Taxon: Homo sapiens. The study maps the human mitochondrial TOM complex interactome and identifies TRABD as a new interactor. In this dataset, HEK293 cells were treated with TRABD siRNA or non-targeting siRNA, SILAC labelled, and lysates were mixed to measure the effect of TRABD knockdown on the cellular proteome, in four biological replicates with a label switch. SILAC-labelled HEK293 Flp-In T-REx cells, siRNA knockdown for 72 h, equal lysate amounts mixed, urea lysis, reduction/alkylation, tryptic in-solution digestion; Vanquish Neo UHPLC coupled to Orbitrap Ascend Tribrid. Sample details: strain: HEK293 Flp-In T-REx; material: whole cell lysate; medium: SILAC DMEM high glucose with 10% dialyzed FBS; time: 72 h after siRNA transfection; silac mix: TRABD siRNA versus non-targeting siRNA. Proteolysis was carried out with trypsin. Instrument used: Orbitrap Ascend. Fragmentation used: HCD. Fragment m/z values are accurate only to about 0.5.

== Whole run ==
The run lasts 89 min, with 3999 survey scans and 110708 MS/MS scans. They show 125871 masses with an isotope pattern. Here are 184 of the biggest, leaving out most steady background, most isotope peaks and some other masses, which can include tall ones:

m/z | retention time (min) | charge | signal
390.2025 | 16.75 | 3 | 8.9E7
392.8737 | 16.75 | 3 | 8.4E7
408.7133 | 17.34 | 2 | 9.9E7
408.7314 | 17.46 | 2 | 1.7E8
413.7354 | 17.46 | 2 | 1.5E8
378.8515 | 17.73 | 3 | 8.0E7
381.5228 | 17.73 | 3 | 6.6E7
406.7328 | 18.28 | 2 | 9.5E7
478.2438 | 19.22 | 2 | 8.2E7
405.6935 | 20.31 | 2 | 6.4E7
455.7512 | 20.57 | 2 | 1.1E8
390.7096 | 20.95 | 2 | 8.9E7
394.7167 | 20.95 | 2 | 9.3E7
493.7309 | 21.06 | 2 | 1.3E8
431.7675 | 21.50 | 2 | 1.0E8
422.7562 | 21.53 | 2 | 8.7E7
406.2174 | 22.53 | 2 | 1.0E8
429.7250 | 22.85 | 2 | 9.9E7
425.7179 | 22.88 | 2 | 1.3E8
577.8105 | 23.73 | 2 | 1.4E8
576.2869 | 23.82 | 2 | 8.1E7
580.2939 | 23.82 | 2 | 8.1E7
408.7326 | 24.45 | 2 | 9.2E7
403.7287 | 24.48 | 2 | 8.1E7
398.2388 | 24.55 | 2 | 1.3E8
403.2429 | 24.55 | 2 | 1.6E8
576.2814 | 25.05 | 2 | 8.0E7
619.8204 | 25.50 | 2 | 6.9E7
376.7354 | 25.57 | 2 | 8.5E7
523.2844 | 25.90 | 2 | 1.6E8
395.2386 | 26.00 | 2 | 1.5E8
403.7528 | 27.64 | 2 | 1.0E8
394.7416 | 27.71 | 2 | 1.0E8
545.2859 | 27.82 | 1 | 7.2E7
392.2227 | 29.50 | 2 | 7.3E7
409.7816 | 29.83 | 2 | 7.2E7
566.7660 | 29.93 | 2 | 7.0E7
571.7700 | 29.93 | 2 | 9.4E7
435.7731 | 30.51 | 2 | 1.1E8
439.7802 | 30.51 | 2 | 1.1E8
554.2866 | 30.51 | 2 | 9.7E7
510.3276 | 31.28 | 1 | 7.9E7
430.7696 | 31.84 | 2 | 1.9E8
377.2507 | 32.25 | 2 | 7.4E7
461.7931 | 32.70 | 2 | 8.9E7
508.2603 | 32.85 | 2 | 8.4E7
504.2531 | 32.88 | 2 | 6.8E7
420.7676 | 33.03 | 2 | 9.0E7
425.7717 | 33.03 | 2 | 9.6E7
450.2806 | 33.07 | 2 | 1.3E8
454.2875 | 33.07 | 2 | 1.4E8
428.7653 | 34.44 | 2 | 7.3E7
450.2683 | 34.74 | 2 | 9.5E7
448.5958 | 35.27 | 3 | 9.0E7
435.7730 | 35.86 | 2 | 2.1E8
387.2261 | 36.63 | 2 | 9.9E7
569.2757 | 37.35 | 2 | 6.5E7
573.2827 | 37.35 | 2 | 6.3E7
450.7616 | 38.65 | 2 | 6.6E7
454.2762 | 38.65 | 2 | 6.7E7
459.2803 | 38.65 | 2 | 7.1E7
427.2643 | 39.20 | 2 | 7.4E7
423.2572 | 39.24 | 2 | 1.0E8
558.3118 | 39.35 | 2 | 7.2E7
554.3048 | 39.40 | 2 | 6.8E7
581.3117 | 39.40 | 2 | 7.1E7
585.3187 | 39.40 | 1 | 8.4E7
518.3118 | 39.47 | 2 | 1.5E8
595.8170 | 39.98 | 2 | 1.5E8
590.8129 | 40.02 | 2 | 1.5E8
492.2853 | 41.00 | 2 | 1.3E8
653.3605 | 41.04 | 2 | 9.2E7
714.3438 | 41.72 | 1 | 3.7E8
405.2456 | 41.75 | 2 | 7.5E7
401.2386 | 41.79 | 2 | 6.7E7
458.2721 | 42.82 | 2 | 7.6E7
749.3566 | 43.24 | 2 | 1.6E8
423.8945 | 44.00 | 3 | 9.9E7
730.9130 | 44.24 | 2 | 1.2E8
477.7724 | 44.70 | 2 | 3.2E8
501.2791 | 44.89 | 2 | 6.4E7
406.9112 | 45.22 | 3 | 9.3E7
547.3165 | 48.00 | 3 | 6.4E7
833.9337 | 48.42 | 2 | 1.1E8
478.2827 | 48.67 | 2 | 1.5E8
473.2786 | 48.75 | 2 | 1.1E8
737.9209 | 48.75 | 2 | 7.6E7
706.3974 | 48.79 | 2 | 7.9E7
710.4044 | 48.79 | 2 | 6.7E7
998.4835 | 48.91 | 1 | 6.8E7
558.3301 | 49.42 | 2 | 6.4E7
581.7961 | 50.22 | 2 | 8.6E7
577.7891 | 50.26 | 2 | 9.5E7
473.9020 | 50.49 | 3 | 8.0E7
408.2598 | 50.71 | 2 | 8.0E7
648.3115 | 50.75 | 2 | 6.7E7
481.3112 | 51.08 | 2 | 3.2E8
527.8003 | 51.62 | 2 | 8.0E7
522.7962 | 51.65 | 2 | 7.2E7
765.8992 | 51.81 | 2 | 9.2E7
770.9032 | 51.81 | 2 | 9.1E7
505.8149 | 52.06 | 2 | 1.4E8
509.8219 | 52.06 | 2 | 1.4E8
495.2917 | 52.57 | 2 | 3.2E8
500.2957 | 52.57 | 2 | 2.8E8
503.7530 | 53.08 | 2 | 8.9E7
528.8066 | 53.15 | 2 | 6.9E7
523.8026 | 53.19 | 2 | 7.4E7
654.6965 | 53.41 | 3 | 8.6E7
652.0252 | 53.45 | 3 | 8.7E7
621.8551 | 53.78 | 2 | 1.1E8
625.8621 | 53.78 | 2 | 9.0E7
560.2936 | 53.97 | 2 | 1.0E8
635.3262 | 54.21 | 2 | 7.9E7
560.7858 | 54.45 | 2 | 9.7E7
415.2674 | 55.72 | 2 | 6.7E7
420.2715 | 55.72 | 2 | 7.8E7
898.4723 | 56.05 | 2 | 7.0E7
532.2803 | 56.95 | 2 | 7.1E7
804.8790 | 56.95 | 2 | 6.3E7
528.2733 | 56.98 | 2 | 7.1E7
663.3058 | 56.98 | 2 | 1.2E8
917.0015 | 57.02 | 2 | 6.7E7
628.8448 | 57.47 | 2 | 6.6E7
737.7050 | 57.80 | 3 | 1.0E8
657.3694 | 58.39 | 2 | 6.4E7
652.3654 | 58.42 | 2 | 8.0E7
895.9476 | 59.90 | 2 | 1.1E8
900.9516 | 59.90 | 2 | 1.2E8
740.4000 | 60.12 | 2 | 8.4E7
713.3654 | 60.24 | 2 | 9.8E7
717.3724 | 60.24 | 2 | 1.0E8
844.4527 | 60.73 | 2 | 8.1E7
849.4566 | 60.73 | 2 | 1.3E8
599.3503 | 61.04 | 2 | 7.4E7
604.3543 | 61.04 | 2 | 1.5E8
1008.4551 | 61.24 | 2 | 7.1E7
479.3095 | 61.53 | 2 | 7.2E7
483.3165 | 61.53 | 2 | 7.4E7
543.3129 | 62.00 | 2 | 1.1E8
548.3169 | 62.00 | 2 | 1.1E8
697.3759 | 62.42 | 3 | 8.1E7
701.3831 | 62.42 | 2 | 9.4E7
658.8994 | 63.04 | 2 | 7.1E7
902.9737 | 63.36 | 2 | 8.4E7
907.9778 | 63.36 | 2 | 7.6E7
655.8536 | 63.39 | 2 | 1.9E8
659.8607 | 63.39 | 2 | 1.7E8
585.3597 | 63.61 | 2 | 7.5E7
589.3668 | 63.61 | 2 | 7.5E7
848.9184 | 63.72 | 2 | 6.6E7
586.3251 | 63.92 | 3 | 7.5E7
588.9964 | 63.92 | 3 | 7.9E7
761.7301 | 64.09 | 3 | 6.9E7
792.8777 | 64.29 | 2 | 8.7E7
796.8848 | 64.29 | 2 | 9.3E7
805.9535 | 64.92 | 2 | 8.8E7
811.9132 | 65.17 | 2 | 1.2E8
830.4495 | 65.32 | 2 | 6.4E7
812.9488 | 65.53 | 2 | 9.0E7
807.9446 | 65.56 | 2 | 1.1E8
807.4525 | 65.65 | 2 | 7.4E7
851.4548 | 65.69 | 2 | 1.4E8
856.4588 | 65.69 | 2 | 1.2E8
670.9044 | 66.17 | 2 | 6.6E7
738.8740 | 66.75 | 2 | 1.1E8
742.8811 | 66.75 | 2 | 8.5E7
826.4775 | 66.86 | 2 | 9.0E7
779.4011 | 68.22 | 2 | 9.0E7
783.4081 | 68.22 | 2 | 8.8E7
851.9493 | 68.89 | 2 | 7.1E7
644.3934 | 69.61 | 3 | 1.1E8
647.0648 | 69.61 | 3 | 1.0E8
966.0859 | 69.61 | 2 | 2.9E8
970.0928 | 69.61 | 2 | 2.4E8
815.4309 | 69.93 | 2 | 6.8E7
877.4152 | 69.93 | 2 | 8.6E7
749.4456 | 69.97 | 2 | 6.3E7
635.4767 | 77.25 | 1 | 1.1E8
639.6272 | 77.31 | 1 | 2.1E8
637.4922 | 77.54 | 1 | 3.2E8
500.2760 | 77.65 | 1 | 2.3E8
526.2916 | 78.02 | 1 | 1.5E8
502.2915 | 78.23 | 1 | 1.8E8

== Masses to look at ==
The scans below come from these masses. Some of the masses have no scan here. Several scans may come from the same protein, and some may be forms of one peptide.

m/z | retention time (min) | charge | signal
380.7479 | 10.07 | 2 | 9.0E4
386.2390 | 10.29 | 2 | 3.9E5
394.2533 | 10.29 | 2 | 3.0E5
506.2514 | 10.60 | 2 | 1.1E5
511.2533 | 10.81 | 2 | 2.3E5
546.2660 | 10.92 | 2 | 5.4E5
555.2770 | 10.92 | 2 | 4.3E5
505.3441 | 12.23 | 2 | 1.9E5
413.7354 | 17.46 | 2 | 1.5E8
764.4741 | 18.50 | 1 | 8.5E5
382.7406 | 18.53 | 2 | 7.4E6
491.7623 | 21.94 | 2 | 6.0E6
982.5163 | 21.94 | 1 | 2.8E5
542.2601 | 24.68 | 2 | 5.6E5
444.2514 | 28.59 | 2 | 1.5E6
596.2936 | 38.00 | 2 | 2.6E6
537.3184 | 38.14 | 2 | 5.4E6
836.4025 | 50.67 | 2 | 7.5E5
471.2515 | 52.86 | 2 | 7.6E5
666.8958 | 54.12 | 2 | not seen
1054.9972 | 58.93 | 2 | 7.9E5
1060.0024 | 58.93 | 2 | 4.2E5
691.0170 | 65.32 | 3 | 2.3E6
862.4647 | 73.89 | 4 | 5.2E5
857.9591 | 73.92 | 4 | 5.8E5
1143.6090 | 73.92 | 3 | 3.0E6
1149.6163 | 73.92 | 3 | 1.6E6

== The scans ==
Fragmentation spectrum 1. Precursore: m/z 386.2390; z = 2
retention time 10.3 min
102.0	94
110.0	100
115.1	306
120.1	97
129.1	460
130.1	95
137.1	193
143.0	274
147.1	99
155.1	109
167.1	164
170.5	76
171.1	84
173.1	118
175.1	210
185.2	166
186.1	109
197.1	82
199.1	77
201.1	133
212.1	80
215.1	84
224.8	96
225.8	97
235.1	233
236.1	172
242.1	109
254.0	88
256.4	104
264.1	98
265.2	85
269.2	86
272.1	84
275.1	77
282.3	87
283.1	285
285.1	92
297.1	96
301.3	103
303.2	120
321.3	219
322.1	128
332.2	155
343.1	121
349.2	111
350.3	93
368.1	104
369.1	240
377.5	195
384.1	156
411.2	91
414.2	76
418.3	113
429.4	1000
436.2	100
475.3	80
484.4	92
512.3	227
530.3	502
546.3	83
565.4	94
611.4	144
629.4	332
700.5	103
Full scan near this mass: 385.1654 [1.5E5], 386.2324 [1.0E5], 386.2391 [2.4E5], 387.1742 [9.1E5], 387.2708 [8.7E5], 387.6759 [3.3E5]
Peak assignments: 429.4 [y4] | 530.3 [y5] | 129.1 [y1-H2O] | 629.4 [y6] | 115.1 [a2] | 143.0 [b2] | 512.3 [y5-H2O] | 377.5 [prec-H2O^2+] | 332.2 [y3] | 611.4 [y6-H2O] | 343.1 [b4] | 242.1 [b3] | 700.5 [y7] | 147.1 [y1] | 275.1 [y2]
Candidates:
1. AAVTPGKK: near certain
Protein: Nucleolin (NCL, P19338)

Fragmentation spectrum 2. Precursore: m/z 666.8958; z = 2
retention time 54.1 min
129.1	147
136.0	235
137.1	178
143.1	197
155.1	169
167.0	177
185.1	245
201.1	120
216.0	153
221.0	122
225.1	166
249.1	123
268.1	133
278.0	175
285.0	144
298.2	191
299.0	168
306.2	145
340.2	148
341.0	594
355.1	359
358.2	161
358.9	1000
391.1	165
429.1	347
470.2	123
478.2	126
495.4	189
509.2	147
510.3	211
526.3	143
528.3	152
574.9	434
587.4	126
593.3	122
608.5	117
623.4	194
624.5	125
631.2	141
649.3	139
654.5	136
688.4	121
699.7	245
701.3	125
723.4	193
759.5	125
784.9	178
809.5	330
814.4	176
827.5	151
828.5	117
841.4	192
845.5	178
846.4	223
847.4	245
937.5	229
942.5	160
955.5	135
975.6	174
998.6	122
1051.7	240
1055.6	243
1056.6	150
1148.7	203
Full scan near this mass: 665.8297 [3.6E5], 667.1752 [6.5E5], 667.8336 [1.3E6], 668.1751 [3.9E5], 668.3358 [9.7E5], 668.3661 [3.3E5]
Peak assignments: 574.9 [y10^2+] | 809.5 [y7] | 185.1 [y1 or b2] | 1051.7 [y9] | 937.5 [y8] | 510.3 [y4] | 1148.7 [y10 or b11] | 623.4 [y5] | 298.2 [y2] | 167.0 [b2-H2O or y1-H2O] | 526.3 [y9^2+]
Candidates:
1. AIPNQGEILVIR(+10.01): near certain
Protein: Dynamin-2 (DNM2, P50570)

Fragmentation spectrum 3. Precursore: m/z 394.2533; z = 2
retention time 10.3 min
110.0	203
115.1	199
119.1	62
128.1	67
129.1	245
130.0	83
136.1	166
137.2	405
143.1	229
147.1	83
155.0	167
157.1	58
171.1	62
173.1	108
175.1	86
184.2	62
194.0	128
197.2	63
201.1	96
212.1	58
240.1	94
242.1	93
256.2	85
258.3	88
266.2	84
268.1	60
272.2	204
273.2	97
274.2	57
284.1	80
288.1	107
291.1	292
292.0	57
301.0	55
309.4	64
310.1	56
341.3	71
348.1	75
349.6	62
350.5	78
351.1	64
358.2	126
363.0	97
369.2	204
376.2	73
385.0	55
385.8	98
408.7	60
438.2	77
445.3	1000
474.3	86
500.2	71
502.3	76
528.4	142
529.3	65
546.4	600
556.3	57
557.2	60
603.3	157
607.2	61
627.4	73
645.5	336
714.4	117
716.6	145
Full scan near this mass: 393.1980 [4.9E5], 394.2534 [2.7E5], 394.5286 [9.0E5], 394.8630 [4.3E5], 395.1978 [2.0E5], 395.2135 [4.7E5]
Compared with scan 1, this peptide measures about 16.03 Da heavier. The peaks in common include that scan's b2 and b3. Shifted by that mass: scan 1's y2 to 291.1, y4 to 445.3, y5 to 546.4, y6 to 645.5, y7 to 716.6.
Peak assignments: 445.3 [y4] | 546.4 [y5] | 137.2 [y1-H2O] | 645.5 [y6] | 291.1 [y2] | 143.1 [b2] | 115.1 [a2] | 155.0 [y1] | 716.6 [y7] | 528.4 [y5-H2O] | 242.1 [b3] | 627.4 [y6-H2O]
Candidates:
1. AAVTPGK(+8.01)K(+8.01): near certain
Protein: Nucleolin (NCL, P19338)

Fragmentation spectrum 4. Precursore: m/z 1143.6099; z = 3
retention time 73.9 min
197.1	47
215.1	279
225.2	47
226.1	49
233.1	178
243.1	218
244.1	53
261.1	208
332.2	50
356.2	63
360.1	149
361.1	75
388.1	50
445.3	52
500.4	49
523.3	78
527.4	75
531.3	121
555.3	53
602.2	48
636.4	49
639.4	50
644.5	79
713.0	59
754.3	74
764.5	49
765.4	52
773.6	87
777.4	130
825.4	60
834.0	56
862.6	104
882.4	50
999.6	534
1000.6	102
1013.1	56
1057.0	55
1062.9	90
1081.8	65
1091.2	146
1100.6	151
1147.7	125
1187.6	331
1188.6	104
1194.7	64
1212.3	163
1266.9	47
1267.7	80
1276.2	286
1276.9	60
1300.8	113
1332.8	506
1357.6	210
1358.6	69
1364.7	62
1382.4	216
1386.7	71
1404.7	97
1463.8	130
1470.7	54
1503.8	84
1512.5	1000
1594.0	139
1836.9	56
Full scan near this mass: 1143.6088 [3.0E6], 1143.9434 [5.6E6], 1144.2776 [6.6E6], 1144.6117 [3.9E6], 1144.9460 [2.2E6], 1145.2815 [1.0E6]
Peak assignments: 1512.5 [y27^2+] | 999.6 [y9] | 1332.8 [y24^2+] | 1187.6 [y11] | 1276.2 [y23^2+] | 215.1 [a2] | 243.1 [b2] | 1382.4 [y25^2+] | 1357.6 [y13] | 1212.3 [y22^2+] | 1100.6 [y10] | 1091.2 [y20^2+] | 1594.0 [y28^2+] | 1463.8 [y26^2+] | 1147.7 [y21^2+] | 531.3 [y5] | 1300.8 [y12] | 1188.6 [y11 13C] | 1000.6 [y9 13C] | 1404.7 [b11] | 1062.9 [y28^3+] | 773.6 [y7] | 1503.8 [y27-NH3^2+ or y27-H2O^2+] | 644.5 [y6] | 1386.7 [b11-H2O] | 1358.6 [y13 13C] | 1013.1 [y19^2+] | 1470.7 [y14] | 765.4 [b6] | 388.1 [b3-H2O] | 500.4 [y9^2+] | 225.2 [b2-H2O]
Candidates:
1. EIYPYVIQELRPTLNELGISTPEELGLDKV: near certain
Protein: Cytochrome c oxidase subunit 5A, mitochondrial (COX5A, P20674)

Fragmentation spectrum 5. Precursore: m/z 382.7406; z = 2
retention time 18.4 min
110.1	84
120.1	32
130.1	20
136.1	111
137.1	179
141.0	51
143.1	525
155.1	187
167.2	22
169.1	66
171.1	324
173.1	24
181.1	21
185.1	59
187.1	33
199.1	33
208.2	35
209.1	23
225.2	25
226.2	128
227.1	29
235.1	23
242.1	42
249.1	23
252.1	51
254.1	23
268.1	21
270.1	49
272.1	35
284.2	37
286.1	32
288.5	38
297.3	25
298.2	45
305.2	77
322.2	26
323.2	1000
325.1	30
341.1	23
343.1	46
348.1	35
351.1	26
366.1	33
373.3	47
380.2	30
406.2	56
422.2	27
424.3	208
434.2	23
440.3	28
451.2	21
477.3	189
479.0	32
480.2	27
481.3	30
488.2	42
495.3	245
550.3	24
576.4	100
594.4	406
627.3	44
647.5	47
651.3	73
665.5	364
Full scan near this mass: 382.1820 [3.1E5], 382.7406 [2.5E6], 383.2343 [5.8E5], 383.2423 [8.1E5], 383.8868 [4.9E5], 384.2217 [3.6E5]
Peak assignments: 323.2 [y3] | 143.1 [a2] | 594.4 [y6] | 665.5 [y7] | 171.1 [b2] | 495.3 [y5] | 424.3 [y4] | 477.3 [y5-H2O] | 155.1 [y1] | 137.1 [y1-H2O] | 226.2 [y2] | 576.4 [y6-H2O] | 305.2 [y3-H2O] | 406.2 [y4-H2O] | 252.1 [b3-H2O] | 270.1 [b3] | 647.5 [y7-H2O] | 242.1 [a3] | 208.2 [y2-H2O]
Candidates:
1. VAVATPAK(+8.01): near certain
Protein: Nucleolin (NCL, P19338)

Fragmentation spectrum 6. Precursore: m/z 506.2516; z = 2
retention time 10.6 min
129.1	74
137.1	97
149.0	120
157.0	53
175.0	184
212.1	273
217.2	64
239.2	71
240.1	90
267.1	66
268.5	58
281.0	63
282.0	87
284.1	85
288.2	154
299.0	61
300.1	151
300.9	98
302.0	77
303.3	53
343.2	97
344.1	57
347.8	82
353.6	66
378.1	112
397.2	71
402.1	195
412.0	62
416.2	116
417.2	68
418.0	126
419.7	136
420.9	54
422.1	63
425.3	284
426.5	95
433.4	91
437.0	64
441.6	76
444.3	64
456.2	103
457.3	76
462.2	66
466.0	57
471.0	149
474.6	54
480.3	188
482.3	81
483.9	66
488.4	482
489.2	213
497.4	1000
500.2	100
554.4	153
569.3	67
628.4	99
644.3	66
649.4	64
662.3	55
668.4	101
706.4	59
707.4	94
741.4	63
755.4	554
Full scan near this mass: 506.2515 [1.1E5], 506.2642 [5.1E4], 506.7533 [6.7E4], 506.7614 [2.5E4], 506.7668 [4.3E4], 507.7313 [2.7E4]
Peak assignments: 497.4 [prec-H2O^2+] | 755.4 [y6] | 425.3 [y3] | 175.0 [y1] | 288.2 [y2] | 554.4 [y4] | 668.4 [y5] | 426.5 [y3 13C] | 707.4 [b6-NH3] | 240.1 [b2-NH3] | 239.2 [b2-H2O] | 569.3 [b5-H2O] | 706.4 [b6-H2O]
Candidates:
1. QQSNEHLR: near certain
Protein: Alpha-actinin-4 (ACTN4, O43707)

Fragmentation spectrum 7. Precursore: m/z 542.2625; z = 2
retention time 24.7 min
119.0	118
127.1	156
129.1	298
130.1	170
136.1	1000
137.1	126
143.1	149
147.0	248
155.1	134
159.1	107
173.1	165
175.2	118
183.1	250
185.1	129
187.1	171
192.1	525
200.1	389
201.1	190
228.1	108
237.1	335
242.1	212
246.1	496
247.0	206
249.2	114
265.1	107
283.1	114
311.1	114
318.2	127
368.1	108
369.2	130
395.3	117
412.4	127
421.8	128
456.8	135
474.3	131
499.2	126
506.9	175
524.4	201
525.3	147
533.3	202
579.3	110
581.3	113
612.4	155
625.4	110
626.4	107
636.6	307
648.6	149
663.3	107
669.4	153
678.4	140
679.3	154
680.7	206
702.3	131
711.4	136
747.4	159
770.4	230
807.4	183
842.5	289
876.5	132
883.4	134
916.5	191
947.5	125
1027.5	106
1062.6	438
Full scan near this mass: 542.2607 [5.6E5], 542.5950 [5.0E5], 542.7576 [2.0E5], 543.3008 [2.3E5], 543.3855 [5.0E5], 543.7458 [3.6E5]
Peak assignments: none made
Candidates: unassigned

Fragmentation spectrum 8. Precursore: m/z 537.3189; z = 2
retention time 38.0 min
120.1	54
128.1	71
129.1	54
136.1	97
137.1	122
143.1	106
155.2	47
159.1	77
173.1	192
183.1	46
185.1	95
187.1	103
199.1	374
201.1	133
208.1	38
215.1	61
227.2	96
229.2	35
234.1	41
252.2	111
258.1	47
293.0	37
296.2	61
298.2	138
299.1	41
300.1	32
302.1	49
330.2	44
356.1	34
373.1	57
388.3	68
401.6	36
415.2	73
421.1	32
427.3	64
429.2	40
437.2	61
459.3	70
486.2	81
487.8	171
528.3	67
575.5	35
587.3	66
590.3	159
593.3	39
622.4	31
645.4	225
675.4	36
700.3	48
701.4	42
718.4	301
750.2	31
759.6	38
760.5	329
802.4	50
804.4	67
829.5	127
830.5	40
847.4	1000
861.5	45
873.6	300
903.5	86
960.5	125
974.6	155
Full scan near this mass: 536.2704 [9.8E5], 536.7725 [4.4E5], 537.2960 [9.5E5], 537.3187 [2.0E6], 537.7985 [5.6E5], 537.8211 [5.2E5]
Peak assignments: 760.5 [y6] | 873.6 [y7] | 645.4 [y5] | 173.1 [a2] | 487.8 [y8^2+] | 974.6 [y8] | 201.1 [b2] | 137.1 [y1-H2O] | 252.2 [y2] | 159.1 [W immonium] | 459.3 [y4] | 388.3 [y3] | 804.4 [b7-H2O] | 587.3 [a5] | 296.2 [b3-H2O] | 155.2 [y1] | 183.1 [b2-H2O] | 429.2 [b4]
Candidates:
1. VTLDWAK(+8.01)PK(+8.01): near certain
Protein: Nucleolin (NCL, P19338)

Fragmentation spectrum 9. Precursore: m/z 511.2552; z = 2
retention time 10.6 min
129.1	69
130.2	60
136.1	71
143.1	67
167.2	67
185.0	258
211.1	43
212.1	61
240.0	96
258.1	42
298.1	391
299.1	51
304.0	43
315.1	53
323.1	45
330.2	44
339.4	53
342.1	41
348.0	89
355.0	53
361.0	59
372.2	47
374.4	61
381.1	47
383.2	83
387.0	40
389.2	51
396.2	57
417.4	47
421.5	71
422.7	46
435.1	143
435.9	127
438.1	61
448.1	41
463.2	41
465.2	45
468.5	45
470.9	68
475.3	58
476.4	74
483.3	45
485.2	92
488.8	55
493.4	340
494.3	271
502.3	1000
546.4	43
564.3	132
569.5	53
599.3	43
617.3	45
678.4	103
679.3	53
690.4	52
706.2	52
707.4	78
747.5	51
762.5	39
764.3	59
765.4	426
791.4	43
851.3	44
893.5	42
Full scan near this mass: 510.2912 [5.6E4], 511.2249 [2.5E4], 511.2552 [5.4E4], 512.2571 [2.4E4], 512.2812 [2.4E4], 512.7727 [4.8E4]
Relative to scan 6, this peptide measures about 10.01 Da heavier. Shifted by that mass: that scan's y1 to 185.0, y2 to 298.1, y3 to 435.1, y4 to 564.3, y5 to 678.4.
Peak assignments: 502.3 [prec-H2O^2+] | 765.4 [y6] | 298.1 [y2] | 185.0 [y1] | 435.1 [y3] | 564.3 [y4] | 678.4 [y5] | 240.0 [b2-NH3] | 383.2 [y6^2+] | 167.2 [y1-H2O] | 679.3 [y5 13C] | 546.4 [y4-H2O] | 893.5 [y7]
Candidates:
1. QQSNEHLR(+10.01): near certain
Protein: Alpha-actinin-4 (ACTN4, O43707)

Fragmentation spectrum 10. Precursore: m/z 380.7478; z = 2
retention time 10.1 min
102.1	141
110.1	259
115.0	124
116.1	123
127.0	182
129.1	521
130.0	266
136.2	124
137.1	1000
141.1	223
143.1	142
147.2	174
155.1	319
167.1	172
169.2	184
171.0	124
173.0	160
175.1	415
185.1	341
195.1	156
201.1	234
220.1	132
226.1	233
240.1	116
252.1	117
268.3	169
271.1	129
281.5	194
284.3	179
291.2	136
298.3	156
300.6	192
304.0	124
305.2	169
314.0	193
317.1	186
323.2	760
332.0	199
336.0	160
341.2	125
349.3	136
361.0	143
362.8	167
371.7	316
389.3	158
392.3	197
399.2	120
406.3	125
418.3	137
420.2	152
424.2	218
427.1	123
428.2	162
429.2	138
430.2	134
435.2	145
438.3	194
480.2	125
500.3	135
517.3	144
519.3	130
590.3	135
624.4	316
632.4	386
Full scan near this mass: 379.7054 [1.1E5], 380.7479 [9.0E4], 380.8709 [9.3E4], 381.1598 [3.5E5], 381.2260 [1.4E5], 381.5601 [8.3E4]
Peak assignments: 137.1 [y1-H2O] | 323.2 [y3] | 155.1 [y1] | 624.4 [y6] | 371.7 [prec-H2O^2+] | 226.1 [y2] | 424.2 [y4] | 438.3 [b4] | 305.2 [y3-H2O] | 517.3 [b5-H2O] | 220.1 [b2-H2O]
Candidates:
1. K(+8.01)TVTPAK(+8.01): near certain
Protein: Nucleolin (NCL, P19338)

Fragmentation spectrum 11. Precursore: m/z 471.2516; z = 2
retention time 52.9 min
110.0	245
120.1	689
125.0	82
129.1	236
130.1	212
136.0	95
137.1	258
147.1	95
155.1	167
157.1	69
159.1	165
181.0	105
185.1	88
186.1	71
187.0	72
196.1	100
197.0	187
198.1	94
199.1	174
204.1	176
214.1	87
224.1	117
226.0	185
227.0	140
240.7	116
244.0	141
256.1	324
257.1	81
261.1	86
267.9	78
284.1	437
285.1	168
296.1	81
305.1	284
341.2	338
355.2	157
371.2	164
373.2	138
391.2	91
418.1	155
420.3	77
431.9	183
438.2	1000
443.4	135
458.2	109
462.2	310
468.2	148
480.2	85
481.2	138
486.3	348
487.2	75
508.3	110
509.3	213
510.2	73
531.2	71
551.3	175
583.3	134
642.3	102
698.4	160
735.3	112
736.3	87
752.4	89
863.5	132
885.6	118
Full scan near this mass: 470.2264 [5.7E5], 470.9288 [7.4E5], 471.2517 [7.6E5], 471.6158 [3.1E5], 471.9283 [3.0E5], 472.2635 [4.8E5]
Peak assignments: 438.2 [y3] | 120.1 [F immonium] | 486.3 [b4-H2O] | 341.2 [y2] | 462.2 [prec-H2O^2+] | 137.1 [y1-H2O] | 226.0 [b2-H2O] | 551.3 [y4] | 155.1 [y1] | 159.1 [W immonium] | 698.4 [y5] | 244.0 [b2] | 373.2 [b3-H2O] | 583.3 [b5-H2O] | 391.2 [b3] | 420.3 [y3-H2O]
Candidates:
1. QDFLPWK(+8.01): near certain
Protein: Metastasis-associated protein MTA2 (MTA2, O94776) (or a close relative)

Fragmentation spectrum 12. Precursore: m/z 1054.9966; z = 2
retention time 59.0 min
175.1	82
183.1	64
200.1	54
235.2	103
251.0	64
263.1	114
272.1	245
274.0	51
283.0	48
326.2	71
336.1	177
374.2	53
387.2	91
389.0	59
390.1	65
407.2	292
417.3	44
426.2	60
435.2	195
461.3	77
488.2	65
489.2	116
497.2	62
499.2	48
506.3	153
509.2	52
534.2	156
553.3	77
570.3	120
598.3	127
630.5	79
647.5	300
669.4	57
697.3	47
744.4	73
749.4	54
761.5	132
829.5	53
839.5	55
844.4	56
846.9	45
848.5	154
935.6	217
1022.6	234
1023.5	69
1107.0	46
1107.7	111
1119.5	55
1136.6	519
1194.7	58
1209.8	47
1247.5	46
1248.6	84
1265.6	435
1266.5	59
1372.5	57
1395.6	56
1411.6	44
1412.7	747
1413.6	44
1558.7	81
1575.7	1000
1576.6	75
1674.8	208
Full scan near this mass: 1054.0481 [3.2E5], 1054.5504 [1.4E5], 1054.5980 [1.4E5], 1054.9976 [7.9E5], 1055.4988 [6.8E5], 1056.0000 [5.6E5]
Peak assignments: 1575.7 [y13] | 1412.7 [y12] | 1136.6 [y10] | 1265.6 [y11] | 647.5 [y5] | 407.2 [a4] | 272.1 [b3] | 1022.6 [y9] | 935.6 [y8] | 1674.8 [y14] | 435.2 [b4] | 534.2 [b5] | 848.5 [y7] | 506.3 [a5] | 761.5 [y6] | 387.2 [y3] | 1248.6 [y11-NH3] | 175.1 [y1] | 1558.7 [y13-NH3] | 630.5 [y5-NH3] | 1576.6 [y13 13C] | 744.4 [y6-NH3] | 1023.5 [y9 13C] | 1266.5 [y11 13C] | 669.4 [a6] | 844.4 [b7] | 1395.6 [y12-NH3] | 1119.5 [y10-NH3] | 697.3 [b6] | 1247.5 [y11-H2O] | 1413.6 [y12 13C] | 417.3 [b4-H2O]
Candidates:
1. VGDYVYFENSSSNPYLVR: near certain
Protein: Metastasis-associated protein MTA2 (MTA2, O94776)

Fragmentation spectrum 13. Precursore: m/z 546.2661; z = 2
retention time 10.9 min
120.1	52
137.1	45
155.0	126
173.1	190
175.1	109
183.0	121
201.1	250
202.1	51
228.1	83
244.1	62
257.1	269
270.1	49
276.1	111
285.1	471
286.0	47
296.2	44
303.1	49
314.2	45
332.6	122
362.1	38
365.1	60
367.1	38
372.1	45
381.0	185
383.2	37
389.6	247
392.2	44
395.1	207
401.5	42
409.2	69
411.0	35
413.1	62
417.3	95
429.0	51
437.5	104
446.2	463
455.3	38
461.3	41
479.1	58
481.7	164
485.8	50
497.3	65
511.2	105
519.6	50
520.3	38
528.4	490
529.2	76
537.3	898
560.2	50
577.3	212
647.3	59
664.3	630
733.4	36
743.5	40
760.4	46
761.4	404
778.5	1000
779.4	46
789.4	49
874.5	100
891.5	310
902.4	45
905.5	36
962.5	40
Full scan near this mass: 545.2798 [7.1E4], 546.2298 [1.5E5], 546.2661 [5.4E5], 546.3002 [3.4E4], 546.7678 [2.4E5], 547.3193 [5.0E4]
Peak assignments: 778.5 [y6] | 537.3 [prec-H2O^2+] | 664.3 [y5] | 285.1 [y2-H2O] | 446.2 [y7^2+] | 761.4 [y6-NH3 or a7] | 891.5 [y7] | 201.1 [b2] | 389.6 [y6^2+] | 577.3 [y4] | 173.1 [a2] | 481.7 [y8^2+] | 332.6 [y5^2+] | 183.0 [b2-H2O] | 175.1 [y1] | 874.5 [y7-NH3] | 417.3 [y3] | 497.3 [b5-H2O] | 560.2 [y4-NH3] | 789.4 [b7] | 303.1 [y2] | 779.4 [y6 13C] | 760.4 [y6-H2O] | 314.2 [b3] | 296.2 [b3-H2O] | 962.5 [y8]
Candidates:
1. EALNSC(+57.02)NKR: near certain
Protein: Nucleolin (NCL, P19338)

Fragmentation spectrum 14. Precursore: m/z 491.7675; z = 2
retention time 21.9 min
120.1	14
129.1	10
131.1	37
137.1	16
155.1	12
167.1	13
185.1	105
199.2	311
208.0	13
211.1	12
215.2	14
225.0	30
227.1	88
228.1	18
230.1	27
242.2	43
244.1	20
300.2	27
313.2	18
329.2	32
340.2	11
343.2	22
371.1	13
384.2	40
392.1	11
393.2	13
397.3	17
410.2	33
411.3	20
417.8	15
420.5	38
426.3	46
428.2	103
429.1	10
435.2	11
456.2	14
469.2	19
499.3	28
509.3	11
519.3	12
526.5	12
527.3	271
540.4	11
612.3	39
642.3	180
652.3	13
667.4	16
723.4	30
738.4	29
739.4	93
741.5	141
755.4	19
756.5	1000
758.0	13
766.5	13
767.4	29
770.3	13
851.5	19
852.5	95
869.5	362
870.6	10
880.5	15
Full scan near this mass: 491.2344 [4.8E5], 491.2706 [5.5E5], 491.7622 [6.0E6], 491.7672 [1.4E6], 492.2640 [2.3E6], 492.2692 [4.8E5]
Peak assignments: 869.5 [y8] | 642.3 [a6] | 741.5 [y7] | 852.5 [y8-NH3] | 426.3 [y8-H2O^2+] | 384.2 [y4] | 612.3 [y6] | 499.3 [y5] | 343.2 [a3] | 870.6 [y8 13C]
Candidates:
1. LQELDAASK(+8.01): near certain
Protein: Clathrin light chain B (CLTB, P09497)

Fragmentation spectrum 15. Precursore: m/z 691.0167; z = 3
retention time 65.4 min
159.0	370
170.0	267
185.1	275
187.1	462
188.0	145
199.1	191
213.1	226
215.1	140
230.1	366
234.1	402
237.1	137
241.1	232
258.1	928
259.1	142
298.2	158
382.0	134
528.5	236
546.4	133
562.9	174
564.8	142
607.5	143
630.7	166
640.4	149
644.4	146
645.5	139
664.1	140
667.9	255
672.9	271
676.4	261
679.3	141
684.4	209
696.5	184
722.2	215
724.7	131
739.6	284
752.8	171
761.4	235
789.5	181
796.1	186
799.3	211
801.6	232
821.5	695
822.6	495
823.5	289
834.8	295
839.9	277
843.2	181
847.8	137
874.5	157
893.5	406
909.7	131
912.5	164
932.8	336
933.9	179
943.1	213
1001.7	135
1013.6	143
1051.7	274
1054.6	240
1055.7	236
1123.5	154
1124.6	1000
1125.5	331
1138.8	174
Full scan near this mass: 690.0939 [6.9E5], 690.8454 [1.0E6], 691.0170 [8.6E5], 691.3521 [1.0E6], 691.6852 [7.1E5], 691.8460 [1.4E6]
Peak assignments: 1124.6 [y9] | 258.1 [a2] | 893.5 [y14^2+] | 159.0 [W immonium] | 1125.5 [y9 13C] | 185.1 [y1] | 761.4 [y12^2+] | 943.1 [y15^2+] | 799.3 [y6] | 684.4 [y5] | 843.2 [y13^2+] | 562.9 [y9^2+] | 630.7 [y10^2+] | 912.5 [y7] | 298.2 [y2]
Candidates:
1. WVTYFNK(+8.01)PDIDAWELR(+10.01): near certain
Protein: Cytochrome c oxidase subunit 5A, mitochondrial (COX5A, P20674)

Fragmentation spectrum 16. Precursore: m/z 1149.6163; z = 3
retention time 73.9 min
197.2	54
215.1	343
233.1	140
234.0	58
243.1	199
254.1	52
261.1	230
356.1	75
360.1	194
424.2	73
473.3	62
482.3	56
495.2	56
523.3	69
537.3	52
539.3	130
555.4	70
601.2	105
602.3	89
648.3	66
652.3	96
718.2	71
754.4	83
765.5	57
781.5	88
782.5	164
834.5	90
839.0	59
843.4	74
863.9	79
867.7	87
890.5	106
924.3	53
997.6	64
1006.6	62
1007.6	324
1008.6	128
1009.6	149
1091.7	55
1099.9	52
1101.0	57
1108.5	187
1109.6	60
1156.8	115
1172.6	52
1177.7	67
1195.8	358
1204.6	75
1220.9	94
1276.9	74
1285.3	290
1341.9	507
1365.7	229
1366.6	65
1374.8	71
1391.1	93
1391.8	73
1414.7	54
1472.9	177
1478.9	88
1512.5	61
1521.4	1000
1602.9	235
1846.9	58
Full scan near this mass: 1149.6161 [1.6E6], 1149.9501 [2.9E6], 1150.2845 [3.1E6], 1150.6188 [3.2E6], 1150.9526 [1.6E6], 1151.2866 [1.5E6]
Compared with scan 4, the neutral mass is about 18.02 Da heavier. Shared peaks include that scan's b2 and b6. Shifted by that mass, divided by the ion's charge: scan 4's y20^2+ to 1099.9, y21^2+ to 1156.8, y23^2+ to 1285.3, y24^2+ to 1341.9, y25^2+ to 1391.1.
Peak assignments: 1521.4 [y27^2+] | 1341.9 [y24^2+] | 1195.8 [y11] | 215.1 [a2] | 1007.6 [y9] | 1285.3 [y23^2+] | 1602.9 [y28^2+] | 1365.7 [y13] | 243.1 [b2] | 1108.5 [y10] | 1472.9 [y26^2+] | 539.3 [y5] | 1008.6 [y9 13C] | 1156.8 [y21^2+] | 652.3 [y6] | 1220.9 [b21^2+ or y22^2+] | 1391.1 [y25^2+] | 781.5 [y7] | 1478.9 [y14] | 648.3 [b5-H2O] | 1366.6 [y13 13C] | 1006.6 [b8] | 1512.5 [y27-H2O^2+] | 1109.6 [y10 13C] | 765.5 [b6] | 482.3 [y4] | 1414.7 [b11] | 1099.9 [y20^2+] | 254.1 [y2]
Candidates:
1. EIYPYVIQELR(+10.01)PTLNELGISTPEELGLDK(+8.01)V: near certain
Protein: Cytochrome c oxidase subunit 5A, mitochondrial (COX5A, P20674)

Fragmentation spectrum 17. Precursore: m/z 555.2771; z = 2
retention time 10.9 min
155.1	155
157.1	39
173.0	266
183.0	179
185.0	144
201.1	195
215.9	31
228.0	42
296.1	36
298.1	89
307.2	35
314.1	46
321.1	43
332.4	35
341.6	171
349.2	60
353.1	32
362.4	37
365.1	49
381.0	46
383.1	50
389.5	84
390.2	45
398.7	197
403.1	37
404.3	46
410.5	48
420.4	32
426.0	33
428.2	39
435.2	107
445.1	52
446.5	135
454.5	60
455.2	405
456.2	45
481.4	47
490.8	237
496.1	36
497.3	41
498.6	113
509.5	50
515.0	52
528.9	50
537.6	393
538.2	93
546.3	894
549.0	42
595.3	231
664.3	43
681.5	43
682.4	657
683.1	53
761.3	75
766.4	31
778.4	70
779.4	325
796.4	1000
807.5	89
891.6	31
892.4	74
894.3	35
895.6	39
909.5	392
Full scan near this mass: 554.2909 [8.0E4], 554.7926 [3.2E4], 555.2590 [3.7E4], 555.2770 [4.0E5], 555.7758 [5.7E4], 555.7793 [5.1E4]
Relative to scan 13, this peptide measures about 18.02 Da heavier. The peaks in common include scan 13's b2 and b3. Moved by the same mass, divided by the ion's charge: that scan's y2 to 321.1, y3 to 435.2, y4 to 595.3, y5 to 682.4, y5^2+ to 341.6.
Peak assignments: 796.4 [y6] | 546.3 [prec-H2O^2+] | 682.4 [y5] | 455.2 [y7^2+] | 909.5 [y7] | 779.4 [y6-NH3] | 173.0 [a2] | 490.8 [y8^2+] | 595.3 [y4] | 398.7 [y6^2+] | 201.1 [b2] | 183.0 [b2-H2O] | 341.6 [y5^2+] | 185.0 [y1] | 435.2 [y3] | 298.1 [y4^2+] | 892.4 [y7-NH3] | 778.4 [y6-H2O] | 314.1 [b3] | 321.1 [y2] | 664.3 [y5-H2O] | 497.3 [b5-H2O] | 428.2 [b4] | 296.1 [b3-H2O]
Candidates:
1. EALNSC(+57.02)NK(+8.01)R(+10.01): near certain
Protein: Nucleolin (NCL, P19338)

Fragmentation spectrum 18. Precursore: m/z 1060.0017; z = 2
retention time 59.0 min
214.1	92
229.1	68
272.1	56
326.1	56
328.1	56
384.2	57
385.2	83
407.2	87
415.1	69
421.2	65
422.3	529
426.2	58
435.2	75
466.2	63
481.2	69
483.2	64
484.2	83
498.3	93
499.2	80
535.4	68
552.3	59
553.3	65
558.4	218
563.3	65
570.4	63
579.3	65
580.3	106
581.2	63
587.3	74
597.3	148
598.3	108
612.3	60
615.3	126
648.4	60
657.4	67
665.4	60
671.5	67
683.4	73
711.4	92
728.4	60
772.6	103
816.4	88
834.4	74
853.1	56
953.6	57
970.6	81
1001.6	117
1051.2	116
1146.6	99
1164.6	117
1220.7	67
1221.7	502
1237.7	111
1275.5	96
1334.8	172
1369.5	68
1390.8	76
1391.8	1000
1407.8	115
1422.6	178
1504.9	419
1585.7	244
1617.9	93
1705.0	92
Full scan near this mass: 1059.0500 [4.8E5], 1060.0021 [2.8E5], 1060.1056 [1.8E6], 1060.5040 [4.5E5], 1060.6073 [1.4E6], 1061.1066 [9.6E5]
Compared with scan 12, the neutral mass is about 10.01 Da heavier. Shared peaks include scan 12's b3 and b4. Moved by the same mass: scan 12's y5 to 657.4, y10 to 1146.6, y11 to 1275.5, y12 to 1422.6, y13 to 1585.7.
Peak assignments: 1585.7 [y13] | 1422.6 [y12] | 1001.6 [y17-H2O^2+] | 1051.2 [prec-H2O^2+] | 1146.6 [y10] | 1275.5 [y11] | 816.4 [a7] | 407.2 [a4] | 435.2 [b4] | 657.4 [y5] | 272.1 [b3]
Candidates:
1. VGDYVYFENSSSNPYLVR(+10.01): very likely
Protein: Metastasis-associated protein MTA2 (MTA2, O94776)

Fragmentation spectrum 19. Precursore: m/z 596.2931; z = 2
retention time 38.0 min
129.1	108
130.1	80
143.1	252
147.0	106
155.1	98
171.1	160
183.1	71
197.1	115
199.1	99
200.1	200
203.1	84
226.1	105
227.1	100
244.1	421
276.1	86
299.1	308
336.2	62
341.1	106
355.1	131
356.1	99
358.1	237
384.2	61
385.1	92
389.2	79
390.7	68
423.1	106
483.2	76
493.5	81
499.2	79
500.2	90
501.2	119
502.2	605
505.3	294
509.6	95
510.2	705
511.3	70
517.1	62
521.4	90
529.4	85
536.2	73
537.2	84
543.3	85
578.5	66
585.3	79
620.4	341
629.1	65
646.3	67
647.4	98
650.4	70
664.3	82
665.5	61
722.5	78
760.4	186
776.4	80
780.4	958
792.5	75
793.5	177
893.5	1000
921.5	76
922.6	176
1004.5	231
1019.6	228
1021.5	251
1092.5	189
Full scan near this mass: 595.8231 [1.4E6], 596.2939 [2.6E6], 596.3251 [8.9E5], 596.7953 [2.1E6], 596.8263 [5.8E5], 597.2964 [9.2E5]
Peak assignments: 893.5 [y7] | 780.4 [y6] | 502.2 [y8-H2O^2+] | 244.1 [y2] | 620.4 [y5] | 299.1 [b3] | 505.3 [y4] | 143.1 [a2] | 1021.5 [y8] | 358.1 [y3] | 1004.5 [y8-NH3] | 1092.5 [y9] | 171.1 [b2] | 129.1 [y1-H2O] | 147.0 [y1] | 341.1 [y3-NH3] | 226.1 [y2-H2O] | 390.7 [y6^2+] | 384.2 [a4]
Candidates:
1. VAQLC(+57.02)DFNPK: near certain
Protein: Clathrin light chain B (CLTB, P09497)

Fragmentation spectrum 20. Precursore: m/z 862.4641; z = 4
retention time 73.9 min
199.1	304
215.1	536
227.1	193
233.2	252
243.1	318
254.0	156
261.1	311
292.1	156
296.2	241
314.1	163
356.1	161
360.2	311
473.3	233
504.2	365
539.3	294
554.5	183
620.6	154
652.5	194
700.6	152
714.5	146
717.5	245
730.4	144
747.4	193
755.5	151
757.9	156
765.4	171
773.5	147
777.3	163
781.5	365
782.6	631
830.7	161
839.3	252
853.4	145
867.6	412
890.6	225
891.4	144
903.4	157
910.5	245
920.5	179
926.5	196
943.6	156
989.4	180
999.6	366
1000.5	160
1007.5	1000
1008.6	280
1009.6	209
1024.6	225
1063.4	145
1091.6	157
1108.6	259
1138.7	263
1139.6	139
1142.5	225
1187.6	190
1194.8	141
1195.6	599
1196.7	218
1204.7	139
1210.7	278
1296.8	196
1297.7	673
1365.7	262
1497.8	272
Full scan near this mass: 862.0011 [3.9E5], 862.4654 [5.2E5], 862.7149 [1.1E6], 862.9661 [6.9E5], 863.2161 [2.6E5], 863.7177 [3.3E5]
The same neutral mass as scan 16, at another charge and at about the same time. Shared peaks include that scan's y2, y5, y6, y7, y9, y10, y11 and y13.
Peak assignments: 1007.5 [y9] | 1195.6 [y11] | 215.1 [a2] | 781.5 [y7] | 243.1 [b2] | 539.3 [y5] | 1008.6 [y9 13C] | 1365.7 [y13] | 1108.6 [y10] | 910.5 [y8] | 1196.7 [y11 13C] | 652.5 [y6] | 747.4 [b6-H2O or b12-H2O^2+] | 920.5 [b15^2+] | 765.4 [b6] | 254.0 [y2]
Candidates:
1. EIYPYVIQELR(+10.01)PTLNELGISTPEELGLDK(+8.01)V: very likely
Protein: Cytochrome c oxidase subunit 5A, mitochondrial (COX5A, P20674)

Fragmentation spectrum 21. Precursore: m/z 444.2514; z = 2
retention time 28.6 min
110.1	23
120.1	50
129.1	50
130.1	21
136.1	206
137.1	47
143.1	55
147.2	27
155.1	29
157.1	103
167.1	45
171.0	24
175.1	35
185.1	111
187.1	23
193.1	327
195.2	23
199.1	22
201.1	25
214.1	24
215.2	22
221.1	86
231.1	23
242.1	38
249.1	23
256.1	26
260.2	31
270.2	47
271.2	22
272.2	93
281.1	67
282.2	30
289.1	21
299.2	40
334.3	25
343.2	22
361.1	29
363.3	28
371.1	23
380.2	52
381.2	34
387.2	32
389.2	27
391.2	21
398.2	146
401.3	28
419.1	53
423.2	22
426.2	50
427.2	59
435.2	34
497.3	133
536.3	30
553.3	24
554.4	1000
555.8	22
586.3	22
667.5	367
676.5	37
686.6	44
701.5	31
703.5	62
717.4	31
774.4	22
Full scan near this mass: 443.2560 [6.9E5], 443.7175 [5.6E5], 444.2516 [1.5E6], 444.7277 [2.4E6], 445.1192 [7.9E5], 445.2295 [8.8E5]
Peak assignments: 554.4 [y5] | 667.5 [y6] | 193.1 [a2] | 136.1 [Y immonium] | 398.2 [y3] | 497.3 [y4] | 185.1 [y1] | 221.1 [b2] | 703.5 [b7] | 380.2 [y3-H2O] | 167.1 [y1-H2O] | 299.2 [y2] | 363.3 [a4] | 391.2 [b4]
Candidates:
1. GYIGVVNR(+10.01): near certain
Protein: Dynamin-2 (DNM2, P50570) (or a close relative)

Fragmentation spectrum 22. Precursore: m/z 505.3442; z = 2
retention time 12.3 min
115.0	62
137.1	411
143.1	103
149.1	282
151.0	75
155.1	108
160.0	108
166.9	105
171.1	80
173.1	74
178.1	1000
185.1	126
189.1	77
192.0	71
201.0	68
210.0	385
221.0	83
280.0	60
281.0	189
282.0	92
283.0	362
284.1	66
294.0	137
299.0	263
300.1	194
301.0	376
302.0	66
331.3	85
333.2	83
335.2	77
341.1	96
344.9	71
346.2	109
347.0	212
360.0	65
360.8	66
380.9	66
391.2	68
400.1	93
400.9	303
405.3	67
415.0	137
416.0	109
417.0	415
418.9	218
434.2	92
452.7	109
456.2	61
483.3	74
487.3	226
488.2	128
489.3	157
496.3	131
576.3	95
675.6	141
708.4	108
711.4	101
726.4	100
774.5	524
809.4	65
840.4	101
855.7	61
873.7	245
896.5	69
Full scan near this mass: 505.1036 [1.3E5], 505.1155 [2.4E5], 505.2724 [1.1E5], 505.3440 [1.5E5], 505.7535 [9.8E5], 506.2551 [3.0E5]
Peak assignments: 774.5 [y7] | 137.1 [y1-H2O] | 873.7 [y8] | 489.3 [y4] | 675.6 [y6] | 496.3 [prec-H2O^2+] | 155.1 [y1] | 576.3 [y5] | 335.2 [b3]
Candidates:
1. K(+8.01)VVVSPTK(+8.01)K(+8.01): near certain
Protein: Nucleolin (NCL, P19338)

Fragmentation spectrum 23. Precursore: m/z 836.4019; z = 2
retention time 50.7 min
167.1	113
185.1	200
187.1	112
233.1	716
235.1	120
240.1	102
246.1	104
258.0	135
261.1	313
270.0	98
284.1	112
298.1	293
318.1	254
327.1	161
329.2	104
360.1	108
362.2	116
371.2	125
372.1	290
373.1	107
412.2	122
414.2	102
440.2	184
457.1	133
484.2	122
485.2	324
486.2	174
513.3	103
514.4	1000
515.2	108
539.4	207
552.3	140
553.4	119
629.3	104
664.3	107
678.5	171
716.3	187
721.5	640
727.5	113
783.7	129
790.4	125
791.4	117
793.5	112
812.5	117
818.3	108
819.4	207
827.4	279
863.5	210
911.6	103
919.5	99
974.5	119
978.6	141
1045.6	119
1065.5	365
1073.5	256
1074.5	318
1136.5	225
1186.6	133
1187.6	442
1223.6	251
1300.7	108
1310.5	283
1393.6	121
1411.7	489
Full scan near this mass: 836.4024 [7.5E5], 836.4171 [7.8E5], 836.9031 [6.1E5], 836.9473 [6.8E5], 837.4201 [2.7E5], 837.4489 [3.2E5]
Peak assignments: 514.4 [y4] | 233.1 [a2] | 1411.7 [y13] | 1065.5 [y9] | 261.1 [b2] | 1310.5 [y12] | 827.4 [prec-H2O^2+] | 318.1 [y2] | 1223.6 [y11] | 1136.5 [y10] | 863.5 [y7] | 716.3 [y6] | 978.6 [y8] | 1393.6 [y13-H2O] | 362.2 [b3] | 515.2 [y4 13C] | 629.3 [y5]
Candidates:
1. FITSSASDFSDPVYK(+8.01): near certain
Protein: 3'-5' exoribonuclease 1 (ERI1, Q8IV48)

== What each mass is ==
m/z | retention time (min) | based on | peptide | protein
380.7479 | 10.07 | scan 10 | K(+8.01)TVTPAK(+8.01) | NCL
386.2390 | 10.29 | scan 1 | AAVTPGKK | NCL
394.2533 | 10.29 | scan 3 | AAVTPGK(+8.01)K(+8.01) | NCL
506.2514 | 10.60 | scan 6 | QQSNEHLR | ACTN4
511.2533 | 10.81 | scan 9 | QQSNEHLR(+10.01) | ACTN4
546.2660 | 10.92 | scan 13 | EALNSC(+57.02)NKR | NCL
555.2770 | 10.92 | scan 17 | EALNSC(+57.02)NK(+8.01)R(+10.01) | NCL
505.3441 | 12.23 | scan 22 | K(+8.01)VVVSPTK(+8.01)K(+8.01) | NCL
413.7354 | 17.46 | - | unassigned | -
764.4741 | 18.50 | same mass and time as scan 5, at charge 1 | VAVATPAK(+8.01) | NCL
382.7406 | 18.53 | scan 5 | VAVATPAK(+8.01) | NCL
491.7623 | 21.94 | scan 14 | LQELDAASK(+8.01) | CLTB
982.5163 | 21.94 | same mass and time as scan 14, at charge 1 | LQELDAASK(+8.01) | CLTB
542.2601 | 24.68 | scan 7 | unassigned | -
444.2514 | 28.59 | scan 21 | GYIGVVNR(+10.01) | DNM2 (or a close relative)
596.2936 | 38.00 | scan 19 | VAQLC(+57.02)DFNPK | CLTB
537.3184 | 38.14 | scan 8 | VTLDWAK(+8.01)PK(+8.01) | NCL
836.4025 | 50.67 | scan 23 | FITSSASDFSDPVYK(+8.01) | ERI1
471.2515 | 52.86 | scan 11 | QDFLPWK(+8.01) | MTA2 (or a close relative)
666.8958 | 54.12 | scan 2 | AIPNQGEILVIR(+10.01) | DNM2
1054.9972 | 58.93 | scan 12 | VGDYVYFENSSSNPYLVR | MTA2
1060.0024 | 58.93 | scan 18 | VGDYVYFENSSSNPYLVR(+10.01) | MTA2
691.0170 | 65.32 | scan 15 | WVTYFNK(+8.01)PDIDAWELR(+10.01) | COX5A
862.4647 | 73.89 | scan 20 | EIYPYVIQELR(+10.01)PTLNELGISTPEELGLDK(+8.01)V | COX5A
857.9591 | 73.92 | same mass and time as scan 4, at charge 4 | EIYPYVIQELRPTLNELGISTPEELGLDKV | COX5A
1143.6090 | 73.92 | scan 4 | EIYPYVIQELRPTLNELGISTPEELGLDKV | COX5A
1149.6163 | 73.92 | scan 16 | EIYPYVIQELR(+10.01)PTLNELGISTPEELGLDK(+8.01)V | COX5A

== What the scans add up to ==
- Scans 1, 3, 5, 8, 10, 13, 17 and 22: 6 peptides of Nucleolin (NCL, P19338). These scans cover residues 63-79, 81-88, 96-102, 538-546 and 640-648 of its 710 residues.
- Scans 2 and 21: 2 peptides of Dynamin-2 (DNM2, P50570). These scans cover residues 230-237 and 511-522 of its 870 residues. 1 of the peptides could also come from a close relative.
- Scans 4, 15, 16 and 20: 2 peptides of Cytochrome c oxidase subunit 5A, mitochondrial (COX5A, P20674). These scans cover residues 56-71 and 121-150 of its 150 residues.
- Scans 11, 12 and 18: 2 peptides of Metastasis-associated protein MTA2 (MTA2, O94776). These scans cover residues 8-25 and 292-298 of its 668 residues. 1 of the peptides could also come from a close relative.
- Scans 14 and 19: 2 peptides of Clathrin light chain B (CLTB, P09497). These scans cover residues 114-122 and 195-204 of its 229 residues.